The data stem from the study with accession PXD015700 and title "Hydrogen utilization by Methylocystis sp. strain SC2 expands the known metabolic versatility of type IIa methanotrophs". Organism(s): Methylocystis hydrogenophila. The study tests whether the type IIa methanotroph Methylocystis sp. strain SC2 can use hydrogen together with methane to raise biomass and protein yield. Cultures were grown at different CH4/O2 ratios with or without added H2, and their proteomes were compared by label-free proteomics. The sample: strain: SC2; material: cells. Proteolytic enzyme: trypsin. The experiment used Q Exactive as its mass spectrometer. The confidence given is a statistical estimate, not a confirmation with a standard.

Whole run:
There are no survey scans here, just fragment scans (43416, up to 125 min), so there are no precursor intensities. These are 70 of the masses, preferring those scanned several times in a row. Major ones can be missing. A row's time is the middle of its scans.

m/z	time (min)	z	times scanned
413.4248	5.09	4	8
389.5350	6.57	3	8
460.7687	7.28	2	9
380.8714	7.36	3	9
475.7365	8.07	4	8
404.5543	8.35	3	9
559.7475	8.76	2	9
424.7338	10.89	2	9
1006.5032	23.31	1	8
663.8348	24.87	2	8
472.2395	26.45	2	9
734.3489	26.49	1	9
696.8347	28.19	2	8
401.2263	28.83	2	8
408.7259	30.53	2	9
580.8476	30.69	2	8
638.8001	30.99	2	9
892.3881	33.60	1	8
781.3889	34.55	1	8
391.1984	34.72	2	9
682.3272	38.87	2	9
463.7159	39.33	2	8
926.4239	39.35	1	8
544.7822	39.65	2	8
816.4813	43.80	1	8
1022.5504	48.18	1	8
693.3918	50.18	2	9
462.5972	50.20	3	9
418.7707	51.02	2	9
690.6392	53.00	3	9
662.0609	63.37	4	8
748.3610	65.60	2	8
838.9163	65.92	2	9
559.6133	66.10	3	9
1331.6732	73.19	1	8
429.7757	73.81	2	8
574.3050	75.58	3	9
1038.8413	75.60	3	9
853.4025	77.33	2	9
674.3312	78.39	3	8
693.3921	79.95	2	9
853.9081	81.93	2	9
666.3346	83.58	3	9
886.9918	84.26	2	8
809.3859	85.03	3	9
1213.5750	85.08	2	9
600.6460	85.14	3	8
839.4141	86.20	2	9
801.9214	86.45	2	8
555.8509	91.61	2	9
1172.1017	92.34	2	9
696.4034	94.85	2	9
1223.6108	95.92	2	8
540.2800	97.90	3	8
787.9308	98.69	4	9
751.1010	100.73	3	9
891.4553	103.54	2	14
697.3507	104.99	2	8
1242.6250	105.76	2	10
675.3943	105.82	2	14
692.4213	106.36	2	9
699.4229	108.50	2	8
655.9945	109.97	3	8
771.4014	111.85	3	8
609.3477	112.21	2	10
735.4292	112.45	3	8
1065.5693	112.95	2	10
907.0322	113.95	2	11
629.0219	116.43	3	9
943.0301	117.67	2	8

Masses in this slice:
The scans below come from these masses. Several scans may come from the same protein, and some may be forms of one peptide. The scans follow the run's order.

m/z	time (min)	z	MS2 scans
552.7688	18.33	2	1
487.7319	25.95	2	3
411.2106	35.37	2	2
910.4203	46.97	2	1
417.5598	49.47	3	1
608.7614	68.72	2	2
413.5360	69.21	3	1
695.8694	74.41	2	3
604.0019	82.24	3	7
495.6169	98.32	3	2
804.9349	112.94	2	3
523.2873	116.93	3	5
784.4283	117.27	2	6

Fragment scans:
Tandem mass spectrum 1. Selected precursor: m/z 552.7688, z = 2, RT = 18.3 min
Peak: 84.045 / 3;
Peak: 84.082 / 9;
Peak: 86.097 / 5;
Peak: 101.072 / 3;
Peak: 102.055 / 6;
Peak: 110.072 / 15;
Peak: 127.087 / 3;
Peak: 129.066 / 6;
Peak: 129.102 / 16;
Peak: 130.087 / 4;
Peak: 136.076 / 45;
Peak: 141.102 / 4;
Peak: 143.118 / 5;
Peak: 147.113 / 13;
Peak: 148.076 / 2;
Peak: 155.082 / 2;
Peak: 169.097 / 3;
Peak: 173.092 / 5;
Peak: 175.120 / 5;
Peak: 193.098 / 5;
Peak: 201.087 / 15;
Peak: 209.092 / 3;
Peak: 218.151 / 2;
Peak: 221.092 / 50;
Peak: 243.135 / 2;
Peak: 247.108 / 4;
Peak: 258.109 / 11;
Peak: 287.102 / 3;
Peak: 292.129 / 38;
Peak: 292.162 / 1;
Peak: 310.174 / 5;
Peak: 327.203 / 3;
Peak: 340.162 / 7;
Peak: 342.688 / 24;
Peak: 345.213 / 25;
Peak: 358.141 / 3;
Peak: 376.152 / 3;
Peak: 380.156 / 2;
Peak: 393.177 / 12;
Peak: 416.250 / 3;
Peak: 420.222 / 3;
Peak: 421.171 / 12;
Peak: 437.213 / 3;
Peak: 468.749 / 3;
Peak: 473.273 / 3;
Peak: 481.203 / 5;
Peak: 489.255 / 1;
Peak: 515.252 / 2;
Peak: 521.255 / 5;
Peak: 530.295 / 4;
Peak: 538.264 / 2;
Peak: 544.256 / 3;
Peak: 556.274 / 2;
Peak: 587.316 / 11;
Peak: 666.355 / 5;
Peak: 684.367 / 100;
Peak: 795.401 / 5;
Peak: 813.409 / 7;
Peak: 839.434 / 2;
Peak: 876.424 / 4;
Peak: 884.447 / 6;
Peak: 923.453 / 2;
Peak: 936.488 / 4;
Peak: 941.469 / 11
Top candidate: YGAEPGGGAPTK 99%
Annotation:
Peak: 84.045 / 3 immonium E-H2O;
Peak: 84.082 / 9 immonium K-NH3;
Peak: 86.097 / 5 ?;
Peak: 101.072 / 3 int(GA-CO);
Peak: 102.055 / 6 immonium E;
Peak: 110.072 / 15 ?;
Peak: 127.087 / 3 int(PG-CO);
Peak: 129.066 / 6 int(GA);
Peak: 129.102 / 16 y1-H2O;
Peak: 130.087 / 4 y1-NH3;
Peak: 136.076 / 45 immonium Y;
Peak: 141.102 / 4 int(AP-CO);
Peak: 143.118 / 5 ?;
Peak: 147.113 / 13 y1;
Peak: 148.076 / 2 ?;
Peak: 155.082 / 2 int(PG);
Peak: 169.097 / 3 int(AP);
Peak: 173.092 / 5 int(AE-CO);
Peak: 175.120 / 5 ?;
Peak: 193.098 / 5 a2;
Peak: 201.087 / 15 int(AE);
Peak: 209.092 / 3 ?;
Peak: 218.151 / 2 ?;
Peak: 221.092 / 50 b2;
Peak: 243.135 / 2 ?;
Peak: 247.108 / 4 ?;
Peak: 258.109 / 11 int(GAE);
Peak: 287.102 / 3 ?;
Peak: 292.129 / 38 b3;
Peak: 292.162 / 1 ?;
Peak: 310.174 / 5 ?;
Peak: 327.203 / 3 y3-H2O;
Peak: 340.162 / 7 int(PGGGA);
Peak: 342.688 / 24 y8 2+;
Peak: 345.213 / 25 y3;
Peak: 358.141 / 3 ?;
Peak: 376.152 / 3 ?;
Peak: 380.156 / 2 ?;
Peak: 393.177 / 12 a4;
Peak: 416.250 / 3 y4;
Peak: 420.222 / 3 ?;
Peak: 421.171 / 12 b4;
Peak: 437.213 / 3 int(PGGGAP);
Peak: 468.749 / 3 ?;
Peak: 473.273 / 3 y5;
Peak: 481.203 / 5 ?;
Peak: 489.255 / 1 ?;
Peak: 515.252 / 2 ?;
Peak: 521.255 / 5 ?;
Peak: 530.295 / 4 y6;
Peak: 538.264 / 2 ?;
Peak: 544.256 / 3 prec-NH3 2+;
Peak: 556.274 / 2 ?;
Peak: 587.316 / 11 y7;
Peak: 666.355 / 5 y8-H2O;
Peak: 684.367 / 100 y8;
Peak: 795.401 / 5 y9-H2O;
Peak: 813.409 / 7 y9;
Peak: 839.434 / 2 ?;
Peak: 876.424 / 4 ?;
Peak: 884.447 / 6 y10;
Peak: 923.453 / 2 y11-H2O;
Peak: 936.488 / 4 ?;
Peak: 941.469 / 11 y11

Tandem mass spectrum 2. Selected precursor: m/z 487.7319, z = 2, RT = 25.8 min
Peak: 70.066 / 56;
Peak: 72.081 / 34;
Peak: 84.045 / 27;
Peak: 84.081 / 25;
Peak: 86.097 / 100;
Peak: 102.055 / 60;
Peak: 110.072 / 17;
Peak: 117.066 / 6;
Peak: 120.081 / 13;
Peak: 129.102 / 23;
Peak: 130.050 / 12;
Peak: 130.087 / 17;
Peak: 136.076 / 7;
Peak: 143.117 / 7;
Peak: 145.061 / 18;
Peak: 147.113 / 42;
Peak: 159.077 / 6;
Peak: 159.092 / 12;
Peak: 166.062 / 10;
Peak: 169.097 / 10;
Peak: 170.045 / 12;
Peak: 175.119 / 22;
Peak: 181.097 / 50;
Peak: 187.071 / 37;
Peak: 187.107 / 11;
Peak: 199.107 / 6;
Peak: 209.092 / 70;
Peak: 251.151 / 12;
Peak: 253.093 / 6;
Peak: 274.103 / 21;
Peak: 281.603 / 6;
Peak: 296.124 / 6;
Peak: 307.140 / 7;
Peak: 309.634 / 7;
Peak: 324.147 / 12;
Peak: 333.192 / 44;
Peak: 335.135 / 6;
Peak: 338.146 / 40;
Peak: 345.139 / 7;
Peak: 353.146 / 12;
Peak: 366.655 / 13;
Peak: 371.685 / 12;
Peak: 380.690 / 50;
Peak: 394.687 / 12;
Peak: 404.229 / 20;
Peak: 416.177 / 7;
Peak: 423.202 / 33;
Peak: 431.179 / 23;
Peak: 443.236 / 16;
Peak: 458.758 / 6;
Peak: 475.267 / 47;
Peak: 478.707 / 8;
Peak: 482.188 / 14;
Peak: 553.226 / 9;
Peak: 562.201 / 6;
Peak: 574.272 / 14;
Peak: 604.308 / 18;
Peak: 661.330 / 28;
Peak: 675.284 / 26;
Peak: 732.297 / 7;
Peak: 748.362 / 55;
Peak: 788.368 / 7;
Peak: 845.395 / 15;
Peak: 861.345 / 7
Top candidate: EPSGEAAWK 99%
Annotation:
Peak: 70.066 / 56 immonium P;
Peak: 72.081 / 34 ?;
Peak: 84.045 / 27 immonium E-H2O;
Peak: 84.081 / 25 immonium K-NH3;
Peak: 86.097 / 100 ?;
Peak: 102.055 / 60 a1;
Peak: 110.072 / 17 ?;
Peak: 117.066 / 6 ?;
Peak: 120.081 / 13 ?;
Peak: 129.102 / 23 y1-H2O;
Peak: 130.050 / 12 ?;
Peak: 130.087 / 17 y1-NH3;
Peak: 136.076 / 7 ?;
Peak: 143.117 / 7 ?;
Peak: 145.061 / 18 ?;
Peak: 147.113 / 42 y1;
Peak: 159.077 / 6 ?;
Peak: 159.092 / 12 immonium W;
Peak: 166.062 / 10 ?;
Peak: 169.097 / 10 ?;
Peak: 170.045 / 12 ?;
Peak: 175.119 / 22 ?;
Peak: 181.097 / 50 ?;
Peak: 187.071 / 37 ?;
Peak: 187.107 / 11 ?;
Peak: 199.107 / 6 a2;
Peak: 209.092 / 70 b2-H2O;
Peak: 251.151 / 12 ?;
Peak: 253.093 / 6 ?;
Peak: 274.103 / 21 int(SGE);
Peak: 281.603 / 6 ?;
Peak: 296.124 / 6 b3-H2O;
Peak: 307.140 / 7 ?;
Peak: 309.634 / 7 ?;
Peak: 324.147 / 12 ?;
Peak: 333.192 / 44 y2;
Peak: 335.135 / 6 ?;
Peak: 338.146 / 40 ?;
Peak: 345.139 / 7 int(SGEA);
Peak: 353.146 / 12 b4-H2O;
Peak: 366.655 / 13 ?;
Peak: 371.685 / 12 ?;
Peak: 380.690 / 50 ?;
Peak: 394.687 / 12 ?;
Peak: 404.229 / 20 y3;
Peak: 416.177 / 7 ?;
Peak: 423.202 / 33 ?;
Peak: 431.179 / 23 ?;
Peak: 443.236 / 16 ?;
Peak: 458.758 / 6 ?;
Peak: 475.267 / 47 y4;
Peak: 478.707 / 8 ?;
Peak: 482.188 / 14 b5-H2O;
Peak: 553.226 / 9 b6-H2O;
Peak: 562.201 / 6 ?;
Peak: 574.272 / 14 ?;
Peak: 604.308 / 18 y5;
Peak: 661.330 / 28 y6;
Peak: 675.284 / 26 ?;
Peak: 732.297 / 7 ?;
Peak: 748.362 / 55 y7;
Peak: 788.368 / 7 ?;
Peak: 845.395 / 15 ?;
Peak: 861.345 / 7 ?

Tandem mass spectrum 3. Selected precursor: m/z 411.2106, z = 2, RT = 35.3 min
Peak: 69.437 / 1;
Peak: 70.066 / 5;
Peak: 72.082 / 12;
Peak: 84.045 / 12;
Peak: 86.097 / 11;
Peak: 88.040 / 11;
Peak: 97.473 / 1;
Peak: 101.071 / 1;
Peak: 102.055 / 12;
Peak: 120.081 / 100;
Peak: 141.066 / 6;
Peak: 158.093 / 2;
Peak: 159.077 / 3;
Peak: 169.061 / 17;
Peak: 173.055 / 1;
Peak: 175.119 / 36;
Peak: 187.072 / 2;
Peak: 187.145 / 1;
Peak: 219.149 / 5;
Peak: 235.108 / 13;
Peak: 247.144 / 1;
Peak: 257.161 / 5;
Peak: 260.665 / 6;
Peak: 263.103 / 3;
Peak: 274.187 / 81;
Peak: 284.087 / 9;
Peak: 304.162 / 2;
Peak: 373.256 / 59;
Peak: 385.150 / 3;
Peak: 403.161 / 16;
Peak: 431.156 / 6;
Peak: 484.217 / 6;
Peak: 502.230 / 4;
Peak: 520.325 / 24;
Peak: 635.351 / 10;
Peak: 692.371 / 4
Top candidate: EGDFVVR 99%
Annotation:
Peak: 69.437 / 1 ?;
Peak: 70.066 / 5 ?;
Peak: 72.082 / 12 immonium V;
Peak: 84.045 / 12 immonium E-H2O;
Peak: 86.097 / 11 ?;
Peak: 88.040 / 11 immonium D;
Peak: 97.473 / 1 ?;
Peak: 101.071 / 1 ?;
Peak: 102.055 / 12 a1;
Peak: 120.081 / 100 immonium F;
Peak: 141.066 / 6 ?;
Peak: 158.093 / 2 y1-NH3;
Peak: 159.077 / 3 a2;
Peak: 169.061 / 17 b2-H2O;
Peak: 173.055 / 1 int(GD);
Peak: 175.119 / 36 y1;
Peak: 187.072 / 2 b2;
Peak: 187.145 / 1 ?;
Peak: 219.149 / 5 int(FV-CO);
Peak: 235.108 / 13 int(DF-CO);
Peak: 247.144 / 1 int(FV);
Peak: 257.161 / 5 y2-NH3;
Peak: 260.665 / 6 y4 2+;
Peak: 263.103 / 3 int(DF);
Peak: 274.187 / 81 y2;
Peak: 284.087 / 9 b3-H2O;
Peak: 304.162 / 2 ?;
Peak: 373.256 / 59 y3;
Peak: 385.150 / 3 ?;
Peak: 403.161 / 16 ?;
Peak: 431.156 / 6 b4-H2O;
Peak: 484.217 / 6 ?;
Peak: 502.230 / 4 ?;
Peak: 520.325 / 24 y4;
Peak: 635.351 / 10 y5;
Peak: 692.371 / 4 y6

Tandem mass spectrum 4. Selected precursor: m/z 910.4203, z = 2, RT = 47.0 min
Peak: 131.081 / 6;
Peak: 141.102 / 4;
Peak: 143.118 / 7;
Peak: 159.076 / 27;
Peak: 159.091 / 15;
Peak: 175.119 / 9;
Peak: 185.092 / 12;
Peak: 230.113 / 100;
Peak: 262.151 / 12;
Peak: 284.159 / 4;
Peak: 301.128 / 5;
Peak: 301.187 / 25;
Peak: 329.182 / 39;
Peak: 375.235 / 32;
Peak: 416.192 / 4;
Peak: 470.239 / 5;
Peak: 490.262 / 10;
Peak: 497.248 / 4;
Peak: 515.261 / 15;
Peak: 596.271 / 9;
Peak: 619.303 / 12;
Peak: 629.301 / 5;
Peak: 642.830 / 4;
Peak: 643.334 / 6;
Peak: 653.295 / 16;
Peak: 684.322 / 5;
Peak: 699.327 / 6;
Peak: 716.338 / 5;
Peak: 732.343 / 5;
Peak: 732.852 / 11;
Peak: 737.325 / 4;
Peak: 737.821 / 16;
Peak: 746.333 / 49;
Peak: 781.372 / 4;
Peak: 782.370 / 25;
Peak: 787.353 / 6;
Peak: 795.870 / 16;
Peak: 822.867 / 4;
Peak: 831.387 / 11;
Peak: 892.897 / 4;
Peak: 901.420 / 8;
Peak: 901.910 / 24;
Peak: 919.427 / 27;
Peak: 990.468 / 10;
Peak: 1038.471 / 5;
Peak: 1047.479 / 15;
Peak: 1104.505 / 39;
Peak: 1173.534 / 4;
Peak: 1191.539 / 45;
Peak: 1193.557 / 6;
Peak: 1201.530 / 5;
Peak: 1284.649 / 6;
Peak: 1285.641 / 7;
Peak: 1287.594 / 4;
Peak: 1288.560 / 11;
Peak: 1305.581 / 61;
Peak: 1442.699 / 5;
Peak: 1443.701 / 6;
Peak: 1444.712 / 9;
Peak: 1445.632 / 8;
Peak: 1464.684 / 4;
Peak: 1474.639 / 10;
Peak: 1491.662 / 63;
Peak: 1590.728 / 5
Top candidate: unidentified

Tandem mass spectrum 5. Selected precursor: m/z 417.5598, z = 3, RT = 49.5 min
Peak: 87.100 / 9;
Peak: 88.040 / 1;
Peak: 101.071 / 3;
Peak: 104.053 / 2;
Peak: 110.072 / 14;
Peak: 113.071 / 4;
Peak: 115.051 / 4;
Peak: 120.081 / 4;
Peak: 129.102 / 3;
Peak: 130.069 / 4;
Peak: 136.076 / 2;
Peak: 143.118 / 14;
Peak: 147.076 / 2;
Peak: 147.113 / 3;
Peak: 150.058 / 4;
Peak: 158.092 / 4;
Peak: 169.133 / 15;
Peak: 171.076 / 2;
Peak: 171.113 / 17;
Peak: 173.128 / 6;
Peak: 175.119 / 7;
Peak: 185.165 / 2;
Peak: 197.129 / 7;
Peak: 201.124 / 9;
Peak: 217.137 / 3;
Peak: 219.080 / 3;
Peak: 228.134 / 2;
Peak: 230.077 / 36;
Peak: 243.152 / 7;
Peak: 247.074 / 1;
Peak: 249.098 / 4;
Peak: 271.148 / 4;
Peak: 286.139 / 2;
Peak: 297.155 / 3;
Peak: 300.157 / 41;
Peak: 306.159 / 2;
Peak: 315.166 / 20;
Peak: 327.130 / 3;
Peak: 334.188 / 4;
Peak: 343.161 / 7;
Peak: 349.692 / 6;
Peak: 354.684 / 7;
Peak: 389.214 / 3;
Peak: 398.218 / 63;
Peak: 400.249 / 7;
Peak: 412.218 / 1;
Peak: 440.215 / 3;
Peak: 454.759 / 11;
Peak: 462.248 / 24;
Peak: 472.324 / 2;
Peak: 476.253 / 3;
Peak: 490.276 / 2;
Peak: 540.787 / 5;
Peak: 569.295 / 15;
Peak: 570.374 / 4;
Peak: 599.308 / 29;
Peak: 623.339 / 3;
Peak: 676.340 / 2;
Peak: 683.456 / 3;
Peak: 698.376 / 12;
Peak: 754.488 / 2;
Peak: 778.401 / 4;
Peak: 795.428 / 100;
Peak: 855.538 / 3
Top candidate: LGGDIPVHGVMR 99%
Annotation:
Peak: 87.100 / 9 ?;
Peak: 88.040 / 1 immonium D;
Peak: 101.071 / 3 ?;
Peak: 104.053 / 2 immonium M;
Peak: 110.072 / 14 immonium H;
Peak: 113.071 / 4 ?;
Peak: 115.051 / 4 int(GG);
Peak: 120.081 / 4 ?;
Peak: 129.102 / 3 ?;
Peak: 130.069 / 4 ?;
Peak: 136.076 / 2 ?;
Peak: 143.118 / 14 a2;
Peak: 147.076 / 2 ?;
Peak: 147.113 / 3 ?;
Peak: 150.058 / 4 ?;
Peak: 158.092 / 4 y1-NH3;
Peak: 169.133 / 15 int(PV-CO);
Peak: 171.076 / 2 ?;
Peak: 171.113 / 17 b2;
Peak: 173.128 / 6 ?;
Peak: 175.119 / 7 y1;
Peak: 185.165 / 2 ?;
Peak: 197.129 / 7 int(PV);
Peak: 201.124 / 9 ?;
Peak: 217.137 / 3 ?;
Peak: 219.080 / 3 ?;
Peak: 228.134 / 2 b3;
Peak: 230.077 / 36 int(GGD);
Peak: 243.152 / 7 ?;
Peak: 247.074 / 1 ?;
Peak: 249.098 / 4 ?;
Peak: 271.148 / 4 ?;
Peak: 286.139 / 2 int(GDI);
Peak: 297.155 / 3 ?;
Peak: 300.157 / 41 y5 2+;
Peak: 306.159 / 2 y2;
Peak: 315.166 / 20 a4;
Peak: 327.130 / 3 ?;
Peak: 334.188 / 4 int(PVH);
Peak: 343.161 / 7 b4;
Peak: 349.692 / 6 y6 2+;
Peak: 354.684 / 7 ?;
Peak: 389.214 / 3 ?;
Peak: 398.218 / 63 y7 2+;
Peak: 400.249 / 7 ?;
Peak: 412.218 / 1 ?;
Peak: 440.215 / 3 ?;
Peak: 454.759 / 11 y8 2+;
Peak: 462.248 / 24 y4;
Peak: 472.324 / 2 ?;
Peak: 476.253 / 3 ?;
Peak: 490.276 / 2 int(PVHGV);
Peak: 540.787 / 5 y10 2+;
Peak: 569.295 / 15 y11 2+;
Peak: 570.374 / 4 ?;
Peak: 599.308 / 29 y5;
Peak: 623.339 / 3 ?;
Peak: 676.340 / 2 ?;
Peak: 683.456 / 3 ?;
Peak: 698.376 / 12 y6;
Peak: 754.488 / 2 ?;
Peak: 778.401 / 4 y7-NH3;
Peak: 795.428 / 100 y7;
Peak: 855.538 / 3 ?
Likely also present: VAVQTALGLRPK (3+), giving 147.113: y1, 570.374: y5, 683.456: y6, 754.488: y7, 855.538: y8

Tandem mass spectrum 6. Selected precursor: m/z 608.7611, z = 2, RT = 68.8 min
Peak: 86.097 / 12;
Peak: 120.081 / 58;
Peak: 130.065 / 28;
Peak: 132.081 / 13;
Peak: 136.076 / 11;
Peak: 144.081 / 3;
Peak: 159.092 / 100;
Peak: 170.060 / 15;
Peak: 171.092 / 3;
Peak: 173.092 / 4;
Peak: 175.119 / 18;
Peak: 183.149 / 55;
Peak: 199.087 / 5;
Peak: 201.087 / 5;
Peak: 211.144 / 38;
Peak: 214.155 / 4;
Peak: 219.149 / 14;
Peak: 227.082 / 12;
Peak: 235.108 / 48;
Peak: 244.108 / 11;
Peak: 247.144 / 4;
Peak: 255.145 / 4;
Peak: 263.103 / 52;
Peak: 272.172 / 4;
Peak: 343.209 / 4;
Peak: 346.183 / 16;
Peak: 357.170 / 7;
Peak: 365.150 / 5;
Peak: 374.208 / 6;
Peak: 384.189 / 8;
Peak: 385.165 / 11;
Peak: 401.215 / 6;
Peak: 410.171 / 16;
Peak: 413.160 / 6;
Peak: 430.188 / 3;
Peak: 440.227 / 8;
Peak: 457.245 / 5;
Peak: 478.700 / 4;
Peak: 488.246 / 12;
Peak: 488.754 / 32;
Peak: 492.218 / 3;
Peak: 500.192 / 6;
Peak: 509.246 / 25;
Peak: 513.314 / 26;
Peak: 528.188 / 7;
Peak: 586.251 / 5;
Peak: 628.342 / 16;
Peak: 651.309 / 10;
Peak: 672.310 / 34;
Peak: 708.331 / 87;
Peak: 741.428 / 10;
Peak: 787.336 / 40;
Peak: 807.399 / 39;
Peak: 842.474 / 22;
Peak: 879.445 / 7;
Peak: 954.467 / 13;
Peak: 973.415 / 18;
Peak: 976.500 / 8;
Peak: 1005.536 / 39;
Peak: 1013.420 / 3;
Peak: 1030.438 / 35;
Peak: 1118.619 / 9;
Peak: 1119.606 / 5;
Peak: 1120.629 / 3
Top candidate: WGWDYYGNR 99%
Annotation:
Peak: 86.097 / 12 ?;
Peak: 120.081 / 58 ?;
Peak: 130.065 / 28 ?;
Peak: 132.081 / 13 ?;
Peak: 136.076 / 11 immonium Y;
Peak: 144.081 / 3 ?;
Peak: 159.092 / 100 immonium W;
Peak: 170.060 / 15 ?;
Peak: 171.092 / 3 ?;
Peak: 173.092 / 4 ?;
Peak: 175.119 / 18 y1;
Peak: 183.149 / 55 ?;
Peak: 199.087 / 5 ?;
Peak: 201.087 / 5 ?;
Peak: 211.144 / 38 ?;
Peak: 214.155 / 4 ?;
Peak: 219.149 / 14 ?;
Peak: 227.082 / 12 ?;
Peak: 235.108 / 48 ?;
Peak: 244.108 / 11 b2;
Peak: 247.144 / 4 ?;
Peak: 255.145 / 4 ?;
Peak: 263.103 / 52 ?;
Peak: 272.172 / 4 ?;
Peak: 343.209 / 4 ?;
Peak: 346.183 / 16 y3;
Peak: 357.170 / 7 ?;
Peak: 365.150 / 5 ?;
Peak: 374.208 / 6 ?;
Peak: 384.189 / 8 ?;
Peak: 385.165 / 11 y6-H2O 2+;
Peak: 401.215 / 6 ?;
Peak: 410.171 / 16 ?;
Peak: 413.160 / 6 ?;
Peak: 430.188 / 3 b3;
Peak: 440.227 / 8 ?;
Peak: 457.245 / 5 ?;
Peak: 478.700 / 4 y7-NH3 2+;
Peak: 488.246 / 12 ?;
Peak: 488.754 / 32 ?;
Peak: 492.218 / 3 y4-NH3;
Peak: 500.192 / 6 ?;
Peak: 509.246 / 25 y4;
Peak: 513.314 / 26 ?;
Peak: 528.188 / 7 ?;
Peak: 586.251 / 5 ?;
Peak: 628.342 / 16 ?;
Peak: 651.309 / 10 ?;
Peak: 672.310 / 34 y5;
Peak: 708.331 / 87 ?;
Peak: 741.428 / 10 ?;
Peak: 787.336 / 40 y6;
Peak: 807.399 / 39 ?;
Peak: 842.474 / 22 ?;
Peak: 879.445 / 7 ?;
Peak: 954.467 / 13 ?;
Peak: 973.415 / 18 y7;
Peak: 976.500 / 8 ?;
Peak: 1005.536 / 39 ?;
Peak: 1013.420 / 3 y8-NH3;
Peak: 1030.438 / 35 y8;
Peak: 1118.619 / 9 ?;
Peak: 1119.606 / 5 ?;
Peak: 1120.629 / 3 ?
Likely also present: PLYTIDGIAPR (2+), giving 211.144: b2, 272.172: y2, 343.209: y3, 374.208: b3, 513.314: y5, 628.342: y6, 741.428: y7, 842.474: y8, 1005.536: y9, 1118.619: y10

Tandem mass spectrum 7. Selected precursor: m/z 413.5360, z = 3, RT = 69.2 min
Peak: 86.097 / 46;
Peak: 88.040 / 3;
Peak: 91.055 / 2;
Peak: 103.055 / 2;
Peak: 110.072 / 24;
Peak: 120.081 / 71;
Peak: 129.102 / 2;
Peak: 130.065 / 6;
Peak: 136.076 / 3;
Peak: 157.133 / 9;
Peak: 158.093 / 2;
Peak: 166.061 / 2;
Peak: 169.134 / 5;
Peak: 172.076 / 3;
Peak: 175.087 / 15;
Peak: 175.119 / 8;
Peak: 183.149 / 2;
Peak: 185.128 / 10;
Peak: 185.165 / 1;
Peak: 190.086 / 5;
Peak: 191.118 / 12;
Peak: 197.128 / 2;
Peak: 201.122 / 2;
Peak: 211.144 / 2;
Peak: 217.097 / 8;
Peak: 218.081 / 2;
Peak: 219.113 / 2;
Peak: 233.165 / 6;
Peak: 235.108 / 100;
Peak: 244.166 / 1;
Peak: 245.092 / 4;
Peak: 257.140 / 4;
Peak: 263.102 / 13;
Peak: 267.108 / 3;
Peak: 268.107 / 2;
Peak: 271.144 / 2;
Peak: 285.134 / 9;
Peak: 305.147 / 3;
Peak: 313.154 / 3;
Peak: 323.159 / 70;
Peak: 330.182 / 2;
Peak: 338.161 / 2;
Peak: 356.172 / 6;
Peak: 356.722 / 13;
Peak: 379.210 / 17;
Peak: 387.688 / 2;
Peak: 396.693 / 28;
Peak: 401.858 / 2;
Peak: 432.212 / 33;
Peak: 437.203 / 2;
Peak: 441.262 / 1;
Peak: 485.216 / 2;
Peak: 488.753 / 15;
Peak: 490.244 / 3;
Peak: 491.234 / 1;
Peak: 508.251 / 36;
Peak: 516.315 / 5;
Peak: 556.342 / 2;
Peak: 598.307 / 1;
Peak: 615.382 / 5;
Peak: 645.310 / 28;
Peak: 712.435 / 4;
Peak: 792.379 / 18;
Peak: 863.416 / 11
Top candidate: DFIAFHEGFR 99%
Annotation:
Peak: 86.097 / 46 immonium L/I;
Peak: 88.040 / 3 a1;
Peak: 91.055 / 2 ?;
Peak: 103.055 / 2 ?;
Peak: 110.072 / 24 immonium H;
Peak: 120.081 / 71 immonium F;
Peak: 129.102 / 2 ?;
Peak: 130.065 / 6 ?;
Peak: 136.076 / 3 ?;
Peak: 157.133 / 9 int(IA-CO);
Peak: 158.093 / 2 y1-NH3;
Peak: 166.061 / 2 ?;
Peak: 169.134 / 5 ?;
Peak: 172.076 / 3 ?;
Peak: 175.087 / 15 ?;
Peak: 175.119 / 8 y1;
Peak: 183.149 / 2 ?;
Peak: 185.128 / 10 int(IA);
Peak: 185.165 / 1 ?;
Peak: 190.086 / 5 ?;
Peak: 191.118 / 12 int(AF-CO);
Peak: 197.128 / 2 ?;
Peak: 201.122 / 2 ?;
Peak: 211.144 / 2 ?;
Peak: 217.097 / 8 ?;
Peak: 218.081 / 2 ?;
Peak: 219.113 / 2 int(AF);
Peak: 233.165 / 6 ?;
Peak: 235.108 / 100 a2;
Peak: 244.166 / 1 ?;
Peak: 245.092 / 4 b2-H2O;
Peak: 257.140 / 4 int(FH-CO);
Peak: 263.102 / 13 b2;
Peak: 267.108 / 3 int(HE);
Peak: 268.107 / 2 ?;
Peak: 271.144 / 2 ?;
Peak: 285.134 / 9 int(FH);
Peak: 305.147 / 3 ?;
Peak: 313.154 / 3 ?;
Peak: 323.159 / 70 y5 2+;
Peak: 330.182 / 2 ?;
Peak: 338.161 / 2 ?;
Peak: 356.172 / 6 int(AFH);
Peak: 356.722 / 13 ?;
Peak: 379.210 / 17 y3;
Peak: 387.688 / 2 y6-H2O 2+;
Peak: 396.693 / 28 y6 2+;
Peak: 401.858 / 2 ?;
Peak: 432.212 / 33 y7 2+;
Peak: 437.203 / 2 ?;
Peak: 441.262 / 1 ?;
Peak: 485.216 / 2 int(AFHE);
Peak: 488.753 / 15 y8 2+;
Peak: 490.244 / 3 y4-H2O;
Peak: 491.234 / 1 ?;
Peak: 508.251 / 36 y4;
Peak: 516.315 / 5 ?;
Peak: 556.342 / 2 ?;
Peak: 598.307 / 1 ?;
Peak: 615.382 / 5 ?;
Peak: 645.310 / 28 y5;
Peak: 712.435 / 4 ?;
Peak: 792.379 / 18 y6;
Peak: 863.416 / 11 y7

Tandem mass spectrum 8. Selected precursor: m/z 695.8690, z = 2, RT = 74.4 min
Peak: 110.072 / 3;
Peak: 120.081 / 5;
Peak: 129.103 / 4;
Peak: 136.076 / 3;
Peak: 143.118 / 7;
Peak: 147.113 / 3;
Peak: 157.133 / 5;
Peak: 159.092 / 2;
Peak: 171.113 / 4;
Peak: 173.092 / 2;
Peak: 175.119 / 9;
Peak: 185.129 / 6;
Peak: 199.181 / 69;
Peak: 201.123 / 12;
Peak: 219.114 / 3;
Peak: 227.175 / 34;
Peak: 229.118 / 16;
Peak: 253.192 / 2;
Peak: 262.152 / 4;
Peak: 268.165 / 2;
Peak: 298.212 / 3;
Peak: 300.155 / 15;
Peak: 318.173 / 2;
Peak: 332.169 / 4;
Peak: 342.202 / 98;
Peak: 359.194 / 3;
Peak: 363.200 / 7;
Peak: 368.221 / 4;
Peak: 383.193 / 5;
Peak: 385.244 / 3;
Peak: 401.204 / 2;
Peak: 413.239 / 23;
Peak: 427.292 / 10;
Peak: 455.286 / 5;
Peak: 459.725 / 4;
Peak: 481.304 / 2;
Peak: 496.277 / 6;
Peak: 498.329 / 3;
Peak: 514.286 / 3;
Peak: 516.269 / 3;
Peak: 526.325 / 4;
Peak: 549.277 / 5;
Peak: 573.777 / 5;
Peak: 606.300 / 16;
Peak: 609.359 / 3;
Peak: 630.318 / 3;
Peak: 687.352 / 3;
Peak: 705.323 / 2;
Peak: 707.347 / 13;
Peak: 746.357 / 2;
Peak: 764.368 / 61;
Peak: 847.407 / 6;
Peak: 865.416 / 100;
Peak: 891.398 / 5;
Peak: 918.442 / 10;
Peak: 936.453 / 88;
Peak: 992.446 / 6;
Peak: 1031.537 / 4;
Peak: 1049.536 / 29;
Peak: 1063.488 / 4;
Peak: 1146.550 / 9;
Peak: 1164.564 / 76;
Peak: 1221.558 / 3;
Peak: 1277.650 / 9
Top candidate: ILDLATGTGWTSR 99%
Annotation:
Peak: 110.072 / 3 ?;
Peak: 120.081 / 5 ?;
Peak: 129.103 / 4 ?;
Peak: 136.076 / 3 ?;
Peak: 143.118 / 7 ?;
Peak: 147.113 / 3 ?;
Peak: 157.133 / 5 int(LA-CO);
Peak: 159.092 / 2 immonium W;
Peak: 171.113 / 4 ?;
Peak: 173.092 / 2 int(AT);
Peak: 175.119 / 9 y1;
Peak: 185.129 / 6 int(LA);
Peak: 199.181 / 69 a2;
Peak: 201.123 / 12 int(LD-CO);
Peak: 219.114 / 3 ?;
Peak: 227.175 / 34 b2;
Peak: 229.118 / 16 int(LD);
Peak: 253.192 / 2 ?;
Peak: 262.152 / 4 y2;
Peak: 268.165 / 2 ?;
Peak: 298.212 / 3 ?;
Peak: 300.155 / 15 int(DLA);
Peak: 318.173 / 2 ?;
Peak: 332.169 / 4 ?;
Peak: 342.202 / 98 b3;
Peak: 359.194 / 3 ?;
Peak: 363.200 / 7 y3;
Peak: 368.221 / 4 ?;
Peak: 383.193 / 5 ?;
Peak: 385.244 / 3 ?;
Peak: 401.204 / 2 int(DLAT);
Peak: 413.239 / 23 int(LDLA);
Peak: 427.292 / 10 a4;
Peak: 455.286 / 5 b4;
Peak: 459.725 / 4 y9-H2O 2+;
Peak: 481.304 / 2 ?;
Peak: 496.277 / 6 ?;
Peak: 498.329 / 3 a5;
Peak: 514.286 / 3 ?;
Peak: 516.269 / 3 y10-H2O 2+;
Peak: 526.325 / 4 b5;
Peak: 549.277 / 5 y4;
Peak: 573.777 / 5 y11-H2O 2+;
Peak: 606.300 / 16 y5;
Peak: 609.359 / 3 b6-H2O;
Peak: 630.318 / 3 y12-H2O 2+;
Peak: 687.352 / 3 prec-NH3 2+;
Peak: 705.323 / 2 ?;
Peak: 707.347 / 13 y6;
Peak: 746.357 / 2 y7-H2O;
Peak: 764.368 / 61 y7;
Peak: 847.407 / 6 y8-H2O;
Peak: 865.416 / 100 y8;
Peak: 891.398 / 5 ?;
Peak: 918.442 / 10 y9-H2O;
Peak: 936.453 / 88 y9;
Peak: 992.446 / 6 ?;
Peak: 1031.537 / 4 ?;
Peak: 1049.536 / 29 y10;
Peak: 1063.488 / 4 ?;
Peak: 1146.550 / 9 y11-H2O;
Peak: 1164.564 / 76 y11;
Peak: 1221.558 / 3 ?;
Peak: 1277.650 / 9 y12
Likely also present: GLGTATWEGDAWK (2+), giving 147.113: y1, 171.113: b2, 705.323: y6, 891.398: y7, 992.446: y8, 1063.488: y9, 1221.558: y11

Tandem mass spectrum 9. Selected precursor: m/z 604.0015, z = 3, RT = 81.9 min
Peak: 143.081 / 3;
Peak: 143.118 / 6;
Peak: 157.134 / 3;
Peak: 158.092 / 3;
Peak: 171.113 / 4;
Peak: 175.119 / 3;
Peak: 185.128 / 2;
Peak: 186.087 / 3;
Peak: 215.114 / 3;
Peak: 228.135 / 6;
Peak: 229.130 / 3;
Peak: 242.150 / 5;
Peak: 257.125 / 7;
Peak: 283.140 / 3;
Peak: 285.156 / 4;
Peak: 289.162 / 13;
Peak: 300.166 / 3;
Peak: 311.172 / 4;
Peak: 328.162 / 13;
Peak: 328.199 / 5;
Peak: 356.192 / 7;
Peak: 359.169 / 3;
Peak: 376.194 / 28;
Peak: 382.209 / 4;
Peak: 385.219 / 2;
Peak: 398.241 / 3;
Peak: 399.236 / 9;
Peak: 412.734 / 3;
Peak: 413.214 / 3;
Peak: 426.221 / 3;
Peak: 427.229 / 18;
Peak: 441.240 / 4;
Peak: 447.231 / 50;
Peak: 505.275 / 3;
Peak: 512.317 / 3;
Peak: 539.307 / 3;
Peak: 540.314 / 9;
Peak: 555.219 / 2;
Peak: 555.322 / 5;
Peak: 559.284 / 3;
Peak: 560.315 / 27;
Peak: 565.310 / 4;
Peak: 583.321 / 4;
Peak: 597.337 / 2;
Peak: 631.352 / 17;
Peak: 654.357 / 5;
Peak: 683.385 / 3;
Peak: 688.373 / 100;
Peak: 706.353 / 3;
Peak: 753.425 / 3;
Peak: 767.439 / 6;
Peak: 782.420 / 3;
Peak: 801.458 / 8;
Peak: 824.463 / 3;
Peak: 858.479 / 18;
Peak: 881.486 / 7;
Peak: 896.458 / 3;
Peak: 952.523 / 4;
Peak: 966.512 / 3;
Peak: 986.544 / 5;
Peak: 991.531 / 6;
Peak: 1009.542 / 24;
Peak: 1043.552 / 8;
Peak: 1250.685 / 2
Top candidate: AAGGAVIGGLGGAGIGALASGGR 99%
Annotation:
Peak: 143.081 / 3 b2;
Peak: 143.118 / 6 int(AV-CO);
Peak: 157.134 / 3 int(AL-CO);
Peak: 158.092 / 3 y1-NH3;
Peak: 171.113 / 4 int(AV);
Peak: 175.119 / 3 y1;
Peak: 185.128 / 2 int(AL);
Peak: 186.087 / 3 int(AGG);
Peak: 215.114 / 3 y2-NH3;
Peak: 228.135 / 6 int(GAV);
Peak: 229.130 / 3 a4;
Peak: 242.150 / 5 int(AGI);
Peak: 257.125 / 7 b4;
Peak: 283.140 / 3 ?;
Peak: 285.156 / 4 int(GGAV);
Peak: 289.162 / 13 y3;
Peak: 300.166 / 3 a5;
Peak: 311.172 / 4 ?;
Peak: 328.162 / 13 b5;
Peak: 328.199 / 5 ?;
Peak: 356.192 / 7 ?;
Peak: 359.169 / 3 y4-NH3;
Peak: 376.194 / 28 y4;
Peak: 382.209 / 4 ?;
Peak: 385.219 / 2 ?;
Peak: 398.241 / 3 ?;
Peak: 399.236 / 9 a6;
Peak: 412.734 / 3 ?;
Peak: 413.214 / 3 ?;
Peak: 426.221 / 3 ?;
Peak: 427.229 / 18 b6;
Peak: 441.240 / 4 ?;
Peak: 447.231 / 50 y5;
Peak: 505.275 / 3 ?;
Peak: 512.317 / 3 a7;
Peak: 539.307 / 3 ?;
Peak: 540.314 / 9 b7;
Peak: 555.219 / 2 ?;
Peak: 555.322 / 5 ?;
Peak: 559.284 / 3 ?;
Peak: 560.315 / 27 y6;
Peak: 565.310 / 4 ?;
Peak: 583.321 / 4 ?;
Peak: 597.337 / 2 b8;
Peak: 631.352 / 17 y7;
Peak: 654.357 / 5 b9;
Peak: 683.385 / 3 y17-H2O 2+;
Peak: 688.373 / 100 y8;
Peak: 706.353 / 3 ?;
Peak: 753.425 / 3 ?;
Peak: 767.439 / 6 b10;
Peak: 782.420 / 3 ?;
Peak: 801.458 / 8 y9;
Peak: 824.463 / 3 b11;
Peak: 858.479 / 18 y10;
Peak: 881.486 / 7 b12;
Peak: 896.458 / 3 ?;
Peak: 952.523 / 4 b13;
Peak: 966.512 / 3 ?;
Peak: 986.544 / 5 y12;
Peak: 991.531 / 6 b14-H2O;
Peak: 1009.542 / 24 b14;
Peak: 1043.552 / 8 y13;
Peak: 1250.685 / 2 b17

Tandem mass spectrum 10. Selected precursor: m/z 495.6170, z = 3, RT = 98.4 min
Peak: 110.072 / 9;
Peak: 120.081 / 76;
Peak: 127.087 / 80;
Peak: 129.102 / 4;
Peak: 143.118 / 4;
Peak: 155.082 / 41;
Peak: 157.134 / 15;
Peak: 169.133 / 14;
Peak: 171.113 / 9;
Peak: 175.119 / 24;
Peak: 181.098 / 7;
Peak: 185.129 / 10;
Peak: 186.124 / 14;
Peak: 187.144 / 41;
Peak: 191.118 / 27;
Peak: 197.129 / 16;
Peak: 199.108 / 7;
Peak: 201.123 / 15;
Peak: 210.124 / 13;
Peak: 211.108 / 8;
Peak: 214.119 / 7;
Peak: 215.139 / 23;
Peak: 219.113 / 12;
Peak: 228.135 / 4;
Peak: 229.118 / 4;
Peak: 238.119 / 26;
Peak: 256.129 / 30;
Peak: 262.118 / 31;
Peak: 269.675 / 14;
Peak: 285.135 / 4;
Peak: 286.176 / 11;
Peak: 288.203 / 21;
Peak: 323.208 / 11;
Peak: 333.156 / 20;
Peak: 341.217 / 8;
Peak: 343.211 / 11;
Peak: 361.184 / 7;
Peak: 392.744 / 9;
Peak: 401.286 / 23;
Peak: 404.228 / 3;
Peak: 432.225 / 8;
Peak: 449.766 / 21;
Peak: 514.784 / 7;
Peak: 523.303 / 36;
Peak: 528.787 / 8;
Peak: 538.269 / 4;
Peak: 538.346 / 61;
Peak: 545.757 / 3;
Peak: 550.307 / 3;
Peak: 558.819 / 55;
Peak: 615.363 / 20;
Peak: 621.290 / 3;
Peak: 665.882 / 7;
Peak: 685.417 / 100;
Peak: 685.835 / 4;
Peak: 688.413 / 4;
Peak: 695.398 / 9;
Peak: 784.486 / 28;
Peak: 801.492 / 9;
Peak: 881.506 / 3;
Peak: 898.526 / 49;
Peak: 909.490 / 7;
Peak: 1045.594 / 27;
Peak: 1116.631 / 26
Top candidate: GPTLAFNVFHIIR 99%
Annotation:
Peak: 110.072 / 9 immonium H;
Peak: 120.081 / 76 immonium F;
Peak: 127.087 / 80 a2;
Peak: 129.102 / 4 ?;
Peak: 143.118 / 4 ?;
Peak: 155.082 / 41 b2;
Peak: 157.134 / 15 int(LA-CO);
Peak: 169.133 / 14 ?;
Peak: 171.113 / 9 int(PT-CO);
Peak: 175.119 / 24 y1;
Peak: 181.098 / 7 int(PT-H2O);
Peak: 185.129 / 10 int(LA);
Peak: 186.124 / 14 int(NV-CO);
Peak: 187.144 / 41 int(TL-CO);
Peak: 191.118 / 27 int(AF-CO);
Peak: 197.129 / 16 int(TL-H2O);
Peak: 199.108 / 7 int(PT);
Peak: 201.123 / 15 ?;
Peak: 210.124 / 13 ?;
Peak: 211.108 / 8 ?;
Peak: 214.119 / 7 int(NV);
Peak: 215.139 / 23 int(TL);
Peak: 219.113 / 12 int(AF);
Peak: 228.135 / 4 a3;
Peak: 229.118 / 4 ?;
Peak: 238.119 / 26 b3-H2O;
Peak: 256.129 / 30 b3;
Peak: 262.118 / 31 int(FN);
Peak: 269.675 / 14 y4 2+;
Peak: 285.135 / 4 int(FH);
Peak: 286.176 / 11 int(TLA);
Peak: 288.203 / 21 y2;
Peak: 323.208 / 11 ?;
Peak: 333.156 / 20 int(AFN);
Peak: 341.217 / 8 ?;
Peak: 343.211 / 11 y5 2+;
Peak: 361.184 / 7 int(FNV);
Peak: 392.744 / 9 y6 2+;
Peak: 401.286 / 23 y3;
Peak: 404.228 / 3 ?;
Peak: 432.225 / 8 int(AFNV);
Peak: 449.766 / 21 y7 2+;
Peak: 514.784 / 7 y8-NH3 2+;
Peak: 523.303 / 36 y8 2+;
Peak: 528.787 / 8 ?;
Peak: 538.269 / 4 ?;
Peak: 538.346 / 61 y4;
Peak: 545.757 / 3 ?;
Peak: 550.307 / 3 y9-NH3 2+;
Peak: 558.819 / 55 y9 2+;
Peak: 615.363 / 20 y10 2+;
Peak: 621.290 / 3 ?;
Peak: 665.882 / 7 y11 2+;
Peak: 685.417 / 100 y5;
Peak: 685.835 / 4 ?;
Peak: 688.413 / 4 ?;
Peak: 695.398 / 9 ?;
Peak: 784.486 / 28 y6;
Peak: 801.492 / 9 ?;
Peak: 881.506 / 3 y7-NH3;
Peak: 898.526 / 49 y7;
Peak: 909.490 / 7 ?;
Peak: 1045.594 / 27 y8;
Peak: 1116.631 / 26 y9

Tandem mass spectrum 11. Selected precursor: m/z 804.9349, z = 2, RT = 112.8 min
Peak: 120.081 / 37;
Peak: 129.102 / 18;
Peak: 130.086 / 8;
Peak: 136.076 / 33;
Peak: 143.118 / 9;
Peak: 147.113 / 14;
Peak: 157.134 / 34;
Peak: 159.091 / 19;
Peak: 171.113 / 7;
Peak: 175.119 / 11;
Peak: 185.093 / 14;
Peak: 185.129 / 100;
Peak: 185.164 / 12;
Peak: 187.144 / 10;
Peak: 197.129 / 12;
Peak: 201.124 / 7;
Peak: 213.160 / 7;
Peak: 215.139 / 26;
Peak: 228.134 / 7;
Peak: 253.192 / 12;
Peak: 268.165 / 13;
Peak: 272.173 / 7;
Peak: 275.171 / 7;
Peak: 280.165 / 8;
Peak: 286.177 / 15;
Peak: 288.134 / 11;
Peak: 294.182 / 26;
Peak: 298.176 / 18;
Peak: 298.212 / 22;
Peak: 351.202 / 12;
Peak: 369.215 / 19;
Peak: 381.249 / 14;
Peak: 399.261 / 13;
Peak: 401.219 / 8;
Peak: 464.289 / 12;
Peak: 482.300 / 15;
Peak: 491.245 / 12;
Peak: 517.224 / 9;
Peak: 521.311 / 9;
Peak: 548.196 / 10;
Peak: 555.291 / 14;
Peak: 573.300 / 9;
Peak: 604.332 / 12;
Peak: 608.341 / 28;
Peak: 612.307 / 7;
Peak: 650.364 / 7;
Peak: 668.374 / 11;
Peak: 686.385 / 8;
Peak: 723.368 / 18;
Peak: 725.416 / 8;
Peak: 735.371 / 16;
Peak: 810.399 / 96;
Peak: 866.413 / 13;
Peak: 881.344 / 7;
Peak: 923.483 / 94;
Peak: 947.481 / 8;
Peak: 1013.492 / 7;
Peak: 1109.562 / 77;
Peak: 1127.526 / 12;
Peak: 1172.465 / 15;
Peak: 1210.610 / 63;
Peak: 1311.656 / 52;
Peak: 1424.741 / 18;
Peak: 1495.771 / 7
Top candidate: IALTTWLSDSNLFK 99%
Annotation:
Peak: 120.081 / 37 immonium F;
Peak: 129.102 / 18 y1-H2O;
Peak: 130.086 / 8 y1-NH3;
Peak: 136.076 / 33 ?;
Peak: 143.118 / 9 ?;
Peak: 147.113 / 14 y1;
Peak: 157.134 / 34 a2;
Peak: 159.091 / 19 immonium W;
Peak: 171.113 / 7 ?;
Peak: 175.119 / 11 ?;
Peak: 185.093 / 14 ?;
Peak: 185.129 / 100 b2;
Peak: 185.164 / 12 ?;
Peak: 187.144 / 10 int(LT-CO);
Peak: 197.129 / 12 int(LT-H2O);
Peak: 201.124 / 7 int(LS);
Peak: 213.160 / 7 ?;
Peak: 215.139 / 26 int(LT);
Peak: 228.134 / 7 int(NL);
Peak: 253.192 / 12 ?;
Peak: 268.165 / 13 int(ALT-H2O);
Peak: 272.173 / 7 ?;
Peak: 275.171 / 7 ?;
Peak: 280.165 / 8 ?;
Peak: 286.177 / 15 int(ALT);
Peak: 288.134 / 11 int(TW);
Peak: 294.182 / 26 y2;
Peak: 298.176 / 18 ?;
Peak: 298.212 / 22 b3;
Peak: 351.202 / 12 ?;
Peak: 369.215 / 19 ?;
Peak: 381.249 / 14 b4-H2O;
Peak: 399.261 / 13 b4;
Peak: 401.219 / 8 int(TWL);
Peak: 464.289 / 12 ?;
Peak: 482.300 / 15 b5-H2O;
Peak: 491.245 / 12 ?;
Peak: 517.224 / 9 ?;
Peak: 521.311 / 9 y4;
Peak: 548.196 / 10 ?;
Peak: 555.291 / 14 ?;
Peak: 573.300 / 9 ?;
Peak: 604.332 / 12 ?;
Peak: 608.341 / 28 y5;
Peak: 612.307 / 7 ?;
Peak: 650.364 / 7 ?;
Peak: 668.374 / 11 b6-H2O;
Peak: 686.385 / 8 b6;
Peak: 723.368 / 18 y6;
Peak: 725.416 / 8 ?;
Peak: 735.371 / 16 ?;
Peak: 810.399 / 96 y7;
Peak: 866.413 / 13 ?;
Peak: 881.344 / 7 ?;
Peak: 923.483 / 94 y8;
Peak: 947.481 / 8 ?;
Peak: 1013.492 / 7 ?;
Peak: 1109.562 / 77 y9;
Peak: 1127.526 / 12 ?;
Peak: 1172.465 / 15 ?;
Peak: 1210.610 / 63 y10;
Peak: 1311.656 / 52 y11;
Peak: 1424.741 / 18 y12;
Peak: 1495.771 / 7 y13

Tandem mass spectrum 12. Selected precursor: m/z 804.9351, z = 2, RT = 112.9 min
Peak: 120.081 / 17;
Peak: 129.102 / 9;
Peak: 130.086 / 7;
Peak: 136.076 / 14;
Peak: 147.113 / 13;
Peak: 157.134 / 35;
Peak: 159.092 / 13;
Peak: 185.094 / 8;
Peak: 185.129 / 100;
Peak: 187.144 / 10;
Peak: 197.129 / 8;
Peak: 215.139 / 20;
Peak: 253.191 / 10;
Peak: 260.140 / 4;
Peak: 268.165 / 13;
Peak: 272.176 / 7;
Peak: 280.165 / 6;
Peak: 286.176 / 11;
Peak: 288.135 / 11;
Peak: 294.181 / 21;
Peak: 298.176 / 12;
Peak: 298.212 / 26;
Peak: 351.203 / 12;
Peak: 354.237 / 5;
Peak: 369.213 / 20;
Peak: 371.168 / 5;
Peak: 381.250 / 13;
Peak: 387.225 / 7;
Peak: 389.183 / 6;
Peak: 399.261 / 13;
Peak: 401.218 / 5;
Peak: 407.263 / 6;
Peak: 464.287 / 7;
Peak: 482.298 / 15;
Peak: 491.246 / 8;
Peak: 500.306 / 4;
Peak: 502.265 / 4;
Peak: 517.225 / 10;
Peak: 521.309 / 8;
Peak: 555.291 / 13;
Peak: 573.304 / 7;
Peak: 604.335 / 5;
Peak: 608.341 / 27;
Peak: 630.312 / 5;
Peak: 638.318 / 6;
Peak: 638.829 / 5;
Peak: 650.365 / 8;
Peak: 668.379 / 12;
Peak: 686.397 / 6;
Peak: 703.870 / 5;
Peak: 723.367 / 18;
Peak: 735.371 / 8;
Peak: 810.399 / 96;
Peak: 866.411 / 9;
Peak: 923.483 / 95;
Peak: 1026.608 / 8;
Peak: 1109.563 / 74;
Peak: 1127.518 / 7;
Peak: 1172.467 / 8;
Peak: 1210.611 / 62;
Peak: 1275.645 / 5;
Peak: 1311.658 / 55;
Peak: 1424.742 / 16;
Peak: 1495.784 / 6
The same precursor as scan 11 and at about the same time. The peaks in common include that scan's y6, y7, y8, y9, y10, y11, y12 and y13.
Top candidate: IALTTWLSDSNLFK 99%
Annotation:
Peak: 120.081 / 17 immonium F;
Peak: 129.102 / 9 y1-H2O;
Peak: 130.086 / 7 y1-NH3;
Peak: 136.076 / 14 ?;
Peak: 147.113 / 13 y1;
Peak: 157.134 / 35 a2;
Peak: 159.092 / 13 immonium W;
Peak: 185.094 / 8 ?;
Peak: 185.129 / 100 b2;
Peak: 187.144 / 10 int(LT-CO);
Peak: 197.129 / 8 int(LT-H2O);
Peak: 215.139 / 20 int(LT);
Peak: 253.191 / 10 ?;
Peak: 260.140 / 4 int(TW-CO);
Peak: 268.165 / 13 int(ALT-H2O);
Peak: 272.176 / 7 ?;
Peak: 280.165 / 6 ?;
Peak: 286.176 / 11 int(ALT);
Peak: 288.135 / 11 int(TW);
Peak: 294.181 / 21 y2;
Peak: 298.176 / 12 ?;
Peak: 298.212 / 26 b3;
Peak: 351.203 / 12 ?;
Peak: 354.237 / 5 ?;
Peak: 369.213 / 20 ?;
Peak: 371.168 / 5 ?;
Peak: 381.250 / 13 b4-H2O;
Peak: 387.225 / 7 int(ALTT);
Peak: 389.183 / 6 int(TTW);
Peak: 399.261 / 13 b4;
Peak: 401.218 / 5 int(TWL);
Peak: 407.263 / 6 y3;
Peak: 464.287 / 7 ?;
Peak: 482.298 / 15 b5-H2O;
Peak: 491.246 / 8 ?;
Peak: 500.306 / 4 b5;
Peak: 502.265 / 4 int(LTTW);
Peak: 517.225 / 10 ?;
Peak: 521.309 / 8 y4;
Peak: 555.291 / 13 ?;
Peak: 573.304 / 7 ?;
Peak: 604.335 / 5 ?;
Peak: 608.341 / 27 y5;
Peak: 630.312 / 5 ?;
Peak: 638.318 / 6 ?;
Peak: 638.829 / 5 ?;
Peak: 650.365 / 8 ?;
Peak: 668.379 / 12 b6-H2O;
Peak: 686.397 / 6 ?;
Peak: 703.870 / 5 y12-H2O 2+;
Peak: 723.367 / 18 y6;
Peak: 735.371 / 8 ?;
Peak: 810.399 / 96 y7;
Peak: 866.411 / 9 ?;
Peak: 923.483 / 95 y8;
Peak: 1026.608 / 8 ?;
Peak: 1109.563 / 74 y9;
Peak: 1127.518 / 7 ?;
Peak: 1172.467 / 8 ?;
Peak: 1210.611 / 62 y10;
Peak: 1275.645 / 5 ?;
Peak: 1311.658 / 55 y11;
Peak: 1424.742 / 16 y12;
Peak: 1495.784 / 6 y13

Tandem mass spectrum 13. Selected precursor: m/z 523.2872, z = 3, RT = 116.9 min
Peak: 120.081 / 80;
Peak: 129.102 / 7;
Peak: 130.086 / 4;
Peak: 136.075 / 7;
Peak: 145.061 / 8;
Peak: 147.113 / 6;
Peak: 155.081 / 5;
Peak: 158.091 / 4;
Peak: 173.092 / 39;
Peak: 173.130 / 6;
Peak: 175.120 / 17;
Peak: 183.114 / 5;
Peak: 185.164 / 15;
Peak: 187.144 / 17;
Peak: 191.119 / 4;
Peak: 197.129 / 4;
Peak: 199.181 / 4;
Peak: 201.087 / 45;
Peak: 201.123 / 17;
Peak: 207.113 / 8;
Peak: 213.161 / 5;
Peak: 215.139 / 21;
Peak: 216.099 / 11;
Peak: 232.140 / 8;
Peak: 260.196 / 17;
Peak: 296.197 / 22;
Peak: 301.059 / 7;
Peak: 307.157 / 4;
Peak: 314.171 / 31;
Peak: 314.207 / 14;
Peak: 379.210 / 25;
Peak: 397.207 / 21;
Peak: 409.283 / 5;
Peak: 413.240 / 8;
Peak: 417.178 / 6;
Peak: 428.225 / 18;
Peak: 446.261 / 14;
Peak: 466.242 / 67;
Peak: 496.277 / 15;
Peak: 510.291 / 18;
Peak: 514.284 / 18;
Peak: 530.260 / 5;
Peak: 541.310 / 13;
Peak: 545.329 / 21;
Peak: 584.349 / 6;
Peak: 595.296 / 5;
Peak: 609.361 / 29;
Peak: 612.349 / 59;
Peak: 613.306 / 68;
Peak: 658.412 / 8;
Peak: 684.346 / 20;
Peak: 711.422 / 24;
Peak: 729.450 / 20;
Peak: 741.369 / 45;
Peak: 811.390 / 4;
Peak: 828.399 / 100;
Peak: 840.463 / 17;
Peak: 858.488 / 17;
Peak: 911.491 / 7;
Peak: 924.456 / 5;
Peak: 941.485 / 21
Top candidate: AELVTIISGAFSFGR 99%
Annotation:
Peak: 120.081 / 80 immonium F;
Peak: 129.102 / 7 ?;
Peak: 130.086 / 4 ?;
Peak: 136.075 / 7 ?;
Peak: 145.061 / 8 int(SG);
Peak: 147.113 / 6 ?;
Peak: 155.081 / 5 ?;
Peak: 158.091 / 4 y1-NH3;
Peak: 173.092 / 39 a2;
Peak: 173.130 / 6 int(VT-CO);
Peak: 175.120 / 17 y1;
Peak: 183.114 / 5 int(VT-H2O);
Peak: 185.164 / 15 int(LV-CO);
Peak: 187.144 / 17 int(TI-CO);
Peak: 191.119 / 4 ?;
Peak: 197.129 / 4 int(TI-H2O);
Peak: 199.181 / 4 ?;
Peak: 201.087 / 45 b2;
Peak: 201.123 / 17 int(VT);
Peak: 207.113 / 8 ?;
Peak: 213.161 / 5 int(LV);
Peak: 215.139 / 21 int(TI);
Peak: 216.099 / 11 int(SGA);
Peak: 232.140 / 8 y2;
Peak: 260.196 / 17 ?;
Peak: 296.197 / 22 int(LVT-H2O);
Peak: 301.059 / 7 ?;
Peak: 307.157 / 4 y5 2+;
Peak: 314.171 / 31 b3;
Peak: 314.207 / 14 int(LVT);
Peak: 379.210 / 25 y3;
Peak: 397.207 / 21 ?;
Peak: 409.283 / 5 ?;
Peak: 413.240 / 8 b4;
Peak: 417.178 / 6 ?;
Peak: 428.225 / 18 ?;
Peak: 446.261 / 14 ?;
Peak: 466.242 / 67 y4;
Peak: 496.277 / 15 b5-H2O;
Peak: 510.291 / 18 ?;
Peak: 514.284 / 18 b5;
Peak: 530.260 / 5 ?;
Peak: 541.310 / 13 ?;
Peak: 545.329 / 21 ?;
Peak: 584.349 / 6 ?;
Peak: 595.296 / 5 y5-H2O;
Peak: 609.361 / 29 b6-H2O;
Peak: 612.349 / 59 ?;
Peak: 613.306 / 68 y5;
Peak: 658.412 / 8 ?;
Peak: 684.346 / 20 y6;
Peak: 711.422 / 24 ?;
Peak: 729.450 / 20 ?;
Peak: 741.369 / 45 y7;
Peak: 811.390 / 4 ?;
Peak: 828.399 / 100 y8;
Peak: 840.463 / 17 ?;
Peak: 858.488 / 17 ?;
Peak: 911.491 / 7 ?;
Peak: 924.456 / 5 y9-NH3;
Peak: 941.485 / 21 y9

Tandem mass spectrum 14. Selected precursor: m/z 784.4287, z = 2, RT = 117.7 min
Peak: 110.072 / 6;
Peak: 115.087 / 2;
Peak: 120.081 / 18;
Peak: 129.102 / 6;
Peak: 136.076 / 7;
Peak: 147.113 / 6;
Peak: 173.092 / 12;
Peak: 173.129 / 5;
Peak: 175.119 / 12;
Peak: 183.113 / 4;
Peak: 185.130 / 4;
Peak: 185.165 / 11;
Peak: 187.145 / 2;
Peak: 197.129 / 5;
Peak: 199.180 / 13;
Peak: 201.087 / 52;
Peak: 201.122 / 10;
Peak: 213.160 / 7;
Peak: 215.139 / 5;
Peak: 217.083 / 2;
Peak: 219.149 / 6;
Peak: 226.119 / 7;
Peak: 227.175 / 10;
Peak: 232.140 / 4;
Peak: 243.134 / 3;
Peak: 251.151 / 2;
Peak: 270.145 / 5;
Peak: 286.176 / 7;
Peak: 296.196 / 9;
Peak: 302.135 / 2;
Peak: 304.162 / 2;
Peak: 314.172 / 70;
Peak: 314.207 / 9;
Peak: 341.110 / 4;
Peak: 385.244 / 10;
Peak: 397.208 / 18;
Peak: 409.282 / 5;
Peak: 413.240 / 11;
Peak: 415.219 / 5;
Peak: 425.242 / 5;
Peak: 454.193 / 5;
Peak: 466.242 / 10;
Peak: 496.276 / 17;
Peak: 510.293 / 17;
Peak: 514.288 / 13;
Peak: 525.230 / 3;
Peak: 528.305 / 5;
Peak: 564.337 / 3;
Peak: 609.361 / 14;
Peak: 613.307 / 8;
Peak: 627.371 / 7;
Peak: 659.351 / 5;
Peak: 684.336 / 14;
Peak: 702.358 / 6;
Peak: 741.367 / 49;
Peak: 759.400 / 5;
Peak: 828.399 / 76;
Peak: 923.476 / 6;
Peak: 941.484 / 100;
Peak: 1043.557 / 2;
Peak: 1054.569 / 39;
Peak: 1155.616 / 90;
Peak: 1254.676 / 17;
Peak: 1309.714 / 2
Same neutral mass as scan 13, at another charge. Shared peaks include that scan's b5, y1, y2, y4, y5, y7, y8 and y9.
Top candidate: AELVTIISGAFSFGR 99%
Annotation:
Peak: 110.072 / 6 ?;
Peak: 115.087 / 2 ?;
Peak: 120.081 / 18 immonium F;
Peak: 129.102 / 6 ?;
Peak: 136.076 / 7 ?;
Peak: 147.113 / 6 ?;
Peak: 173.092 / 12 a2;
Peak: 173.129 / 5 int(VT-CO);
Peak: 175.119 / 12 y1;
Peak: 183.113 / 4 int(VT-H2O);
Peak: 185.130 / 4 ?;
Peak: 185.165 / 11 int(LV-CO);
Peak: 187.145 / 2 int(TI-CO);
Peak: 197.129 / 5 int(TI-H2O);
Peak: 199.180 / 13 int(II-CO);
Peak: 201.087 / 52 b2;
Peak: 201.122 / 10 int(VT);
Peak: 213.160 / 7 int(LV);
Peak: 215.139 / 5 int(TI);
Peak: 217.083 / 2 ?;
Peak: 219.149 / 6 ?;
Peak: 226.119 / 7 ?;
Peak: 227.175 / 10 int(II);
Peak: 232.140 / 4 y2;
Peak: 243.134 / 3 int(EL);
Peak: 251.151 / 2 ?;
Peak: 270.145 / 5 ?;
Peak: 286.176 / 7 a3;
Peak: 296.196 / 9 int(LVT-H2O);
Peak: 302.135 / 2 ?;
Peak: 304.162 / 2 ?;
Peak: 314.172 / 70 b3;
Peak: 314.207 / 9 int(LVT);
Peak: 341.110 / 4 ?;
Peak: 385.244 / 10 a4;
Peak: 397.208 / 18 ?;
Peak: 409.282 / 5 ?;
Peak: 413.240 / 11 b4;
Peak: 415.219 / 5 ?;
Peak: 425.242 / 5 ?;
Peak: 454.193 / 5 ?;
Peak: 466.242 / 10 y4;
Peak: 496.276 / 17 b5-H2O;
Peak: 510.293 / 17 ?;
Peak: 514.288 / 13 b5;
Peak: 525.230 / 3 ?;
Peak: 528.305 / 5 ?;
Peak: 564.337 / 3 ?;
Peak: 609.361 / 14 b6-H2O;
Peak: 613.307 / 8 y5;
Peak: 627.371 / 7 b6;
Peak: 659.351 / 5 ?;
Peak: 684.336 / 14 ?;
Peak: 702.358 / 6 ?;
Peak: 741.367 / 49 y7;
Peak: 759.400 / 5 ?;
Peak: 828.399 / 76 y8;
Peak: 923.476 / 6 y9-H2O;
Peak: 941.484 / 100 y9;
Peak: 1043.557 / 2 ?;
Peak: 1054.569 / 39 y10;
Peak: 1155.616 / 90 y11;
Peak: 1254.676 / 17 y12;
Peak: 1309.714 / 2 ?

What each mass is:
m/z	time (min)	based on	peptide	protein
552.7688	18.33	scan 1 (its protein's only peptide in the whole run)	YGAEPGGGAPTK	fdx (rests on one peptide)
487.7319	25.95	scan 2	EPSGEAAWK	Class I SAM-dependent methyltransferase (A0A3G8MAP6)
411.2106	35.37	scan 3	EGDFVVR	DUF4437 domain-containing protein (A0ABX6EKD2)
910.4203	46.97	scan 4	unassigned	-
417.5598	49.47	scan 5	LGGDIPVHGVMR	Phosphotransferase (A0ABX6EHT1)
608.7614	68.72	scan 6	WGWDYYGNR	Glycine zipper domain-containing protein (A0ABX6EJN1)
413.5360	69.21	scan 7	DFIAFHEGFR	Class I SAM-dependent methyltransferase (A0A3G8MAP6)
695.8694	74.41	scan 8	ILDLATGTGWTSR	Class I SAM-dependent methyltransferase (A0A3G8MAP6)
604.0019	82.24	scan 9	AAGGAVIGGLGGAGIGALASGGR	Glycine zipper domain-containing protein (A0ABX6EJN1)
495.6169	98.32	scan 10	GPTLAFNVFHIIR	Phosphotransferase (A0ABX6EHT1)
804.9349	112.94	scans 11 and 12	IALTTWLSDSNLFK	Class I SAM-dependent methyltransferase (A0A3G8MAP6)
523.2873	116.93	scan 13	AELVTIISGAFSFGR	DUF4437 domain-containing protein (A0ABX6EKD2)
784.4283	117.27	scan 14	AELVTIISGAFSFGR	DUF4437 domain-containing protein (A0ABX6EKD2)

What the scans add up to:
- Scans 2, 7, 8, 11 and 12: 4 peptides of Class I SAM-dependent methyltransferase (EHO51_17880, A0A3G8MAP6, Methylocystis rosea). These scans cover residues 49-61, 143-156, 206-214 and 241-250 of its 269 residues.
- Scans 3, 13 and 14: 2 peptides of DUF4437 domain-containing protein (F7D13_12910, A0ABX6EKD2, Methylocystis rosea). These scans cover residues 60-66 and 83-97 of its 164 residues.
- Scans 5 and 10: 2 peptides of Phosphotransferase (F7D13_05395, A0ABX6EHT1, Methylocystis rosea). These scans cover residues 49-60 and 126-138 of its 296 residues.
- Scans 6 and 9: 2 peptides of Glycine zipper domain-containing protein (F7D13_05950, A0ABX6EJN1, Methylocystis rosea). These scans cover residues 27-49 and 80-88 of its 96 residues.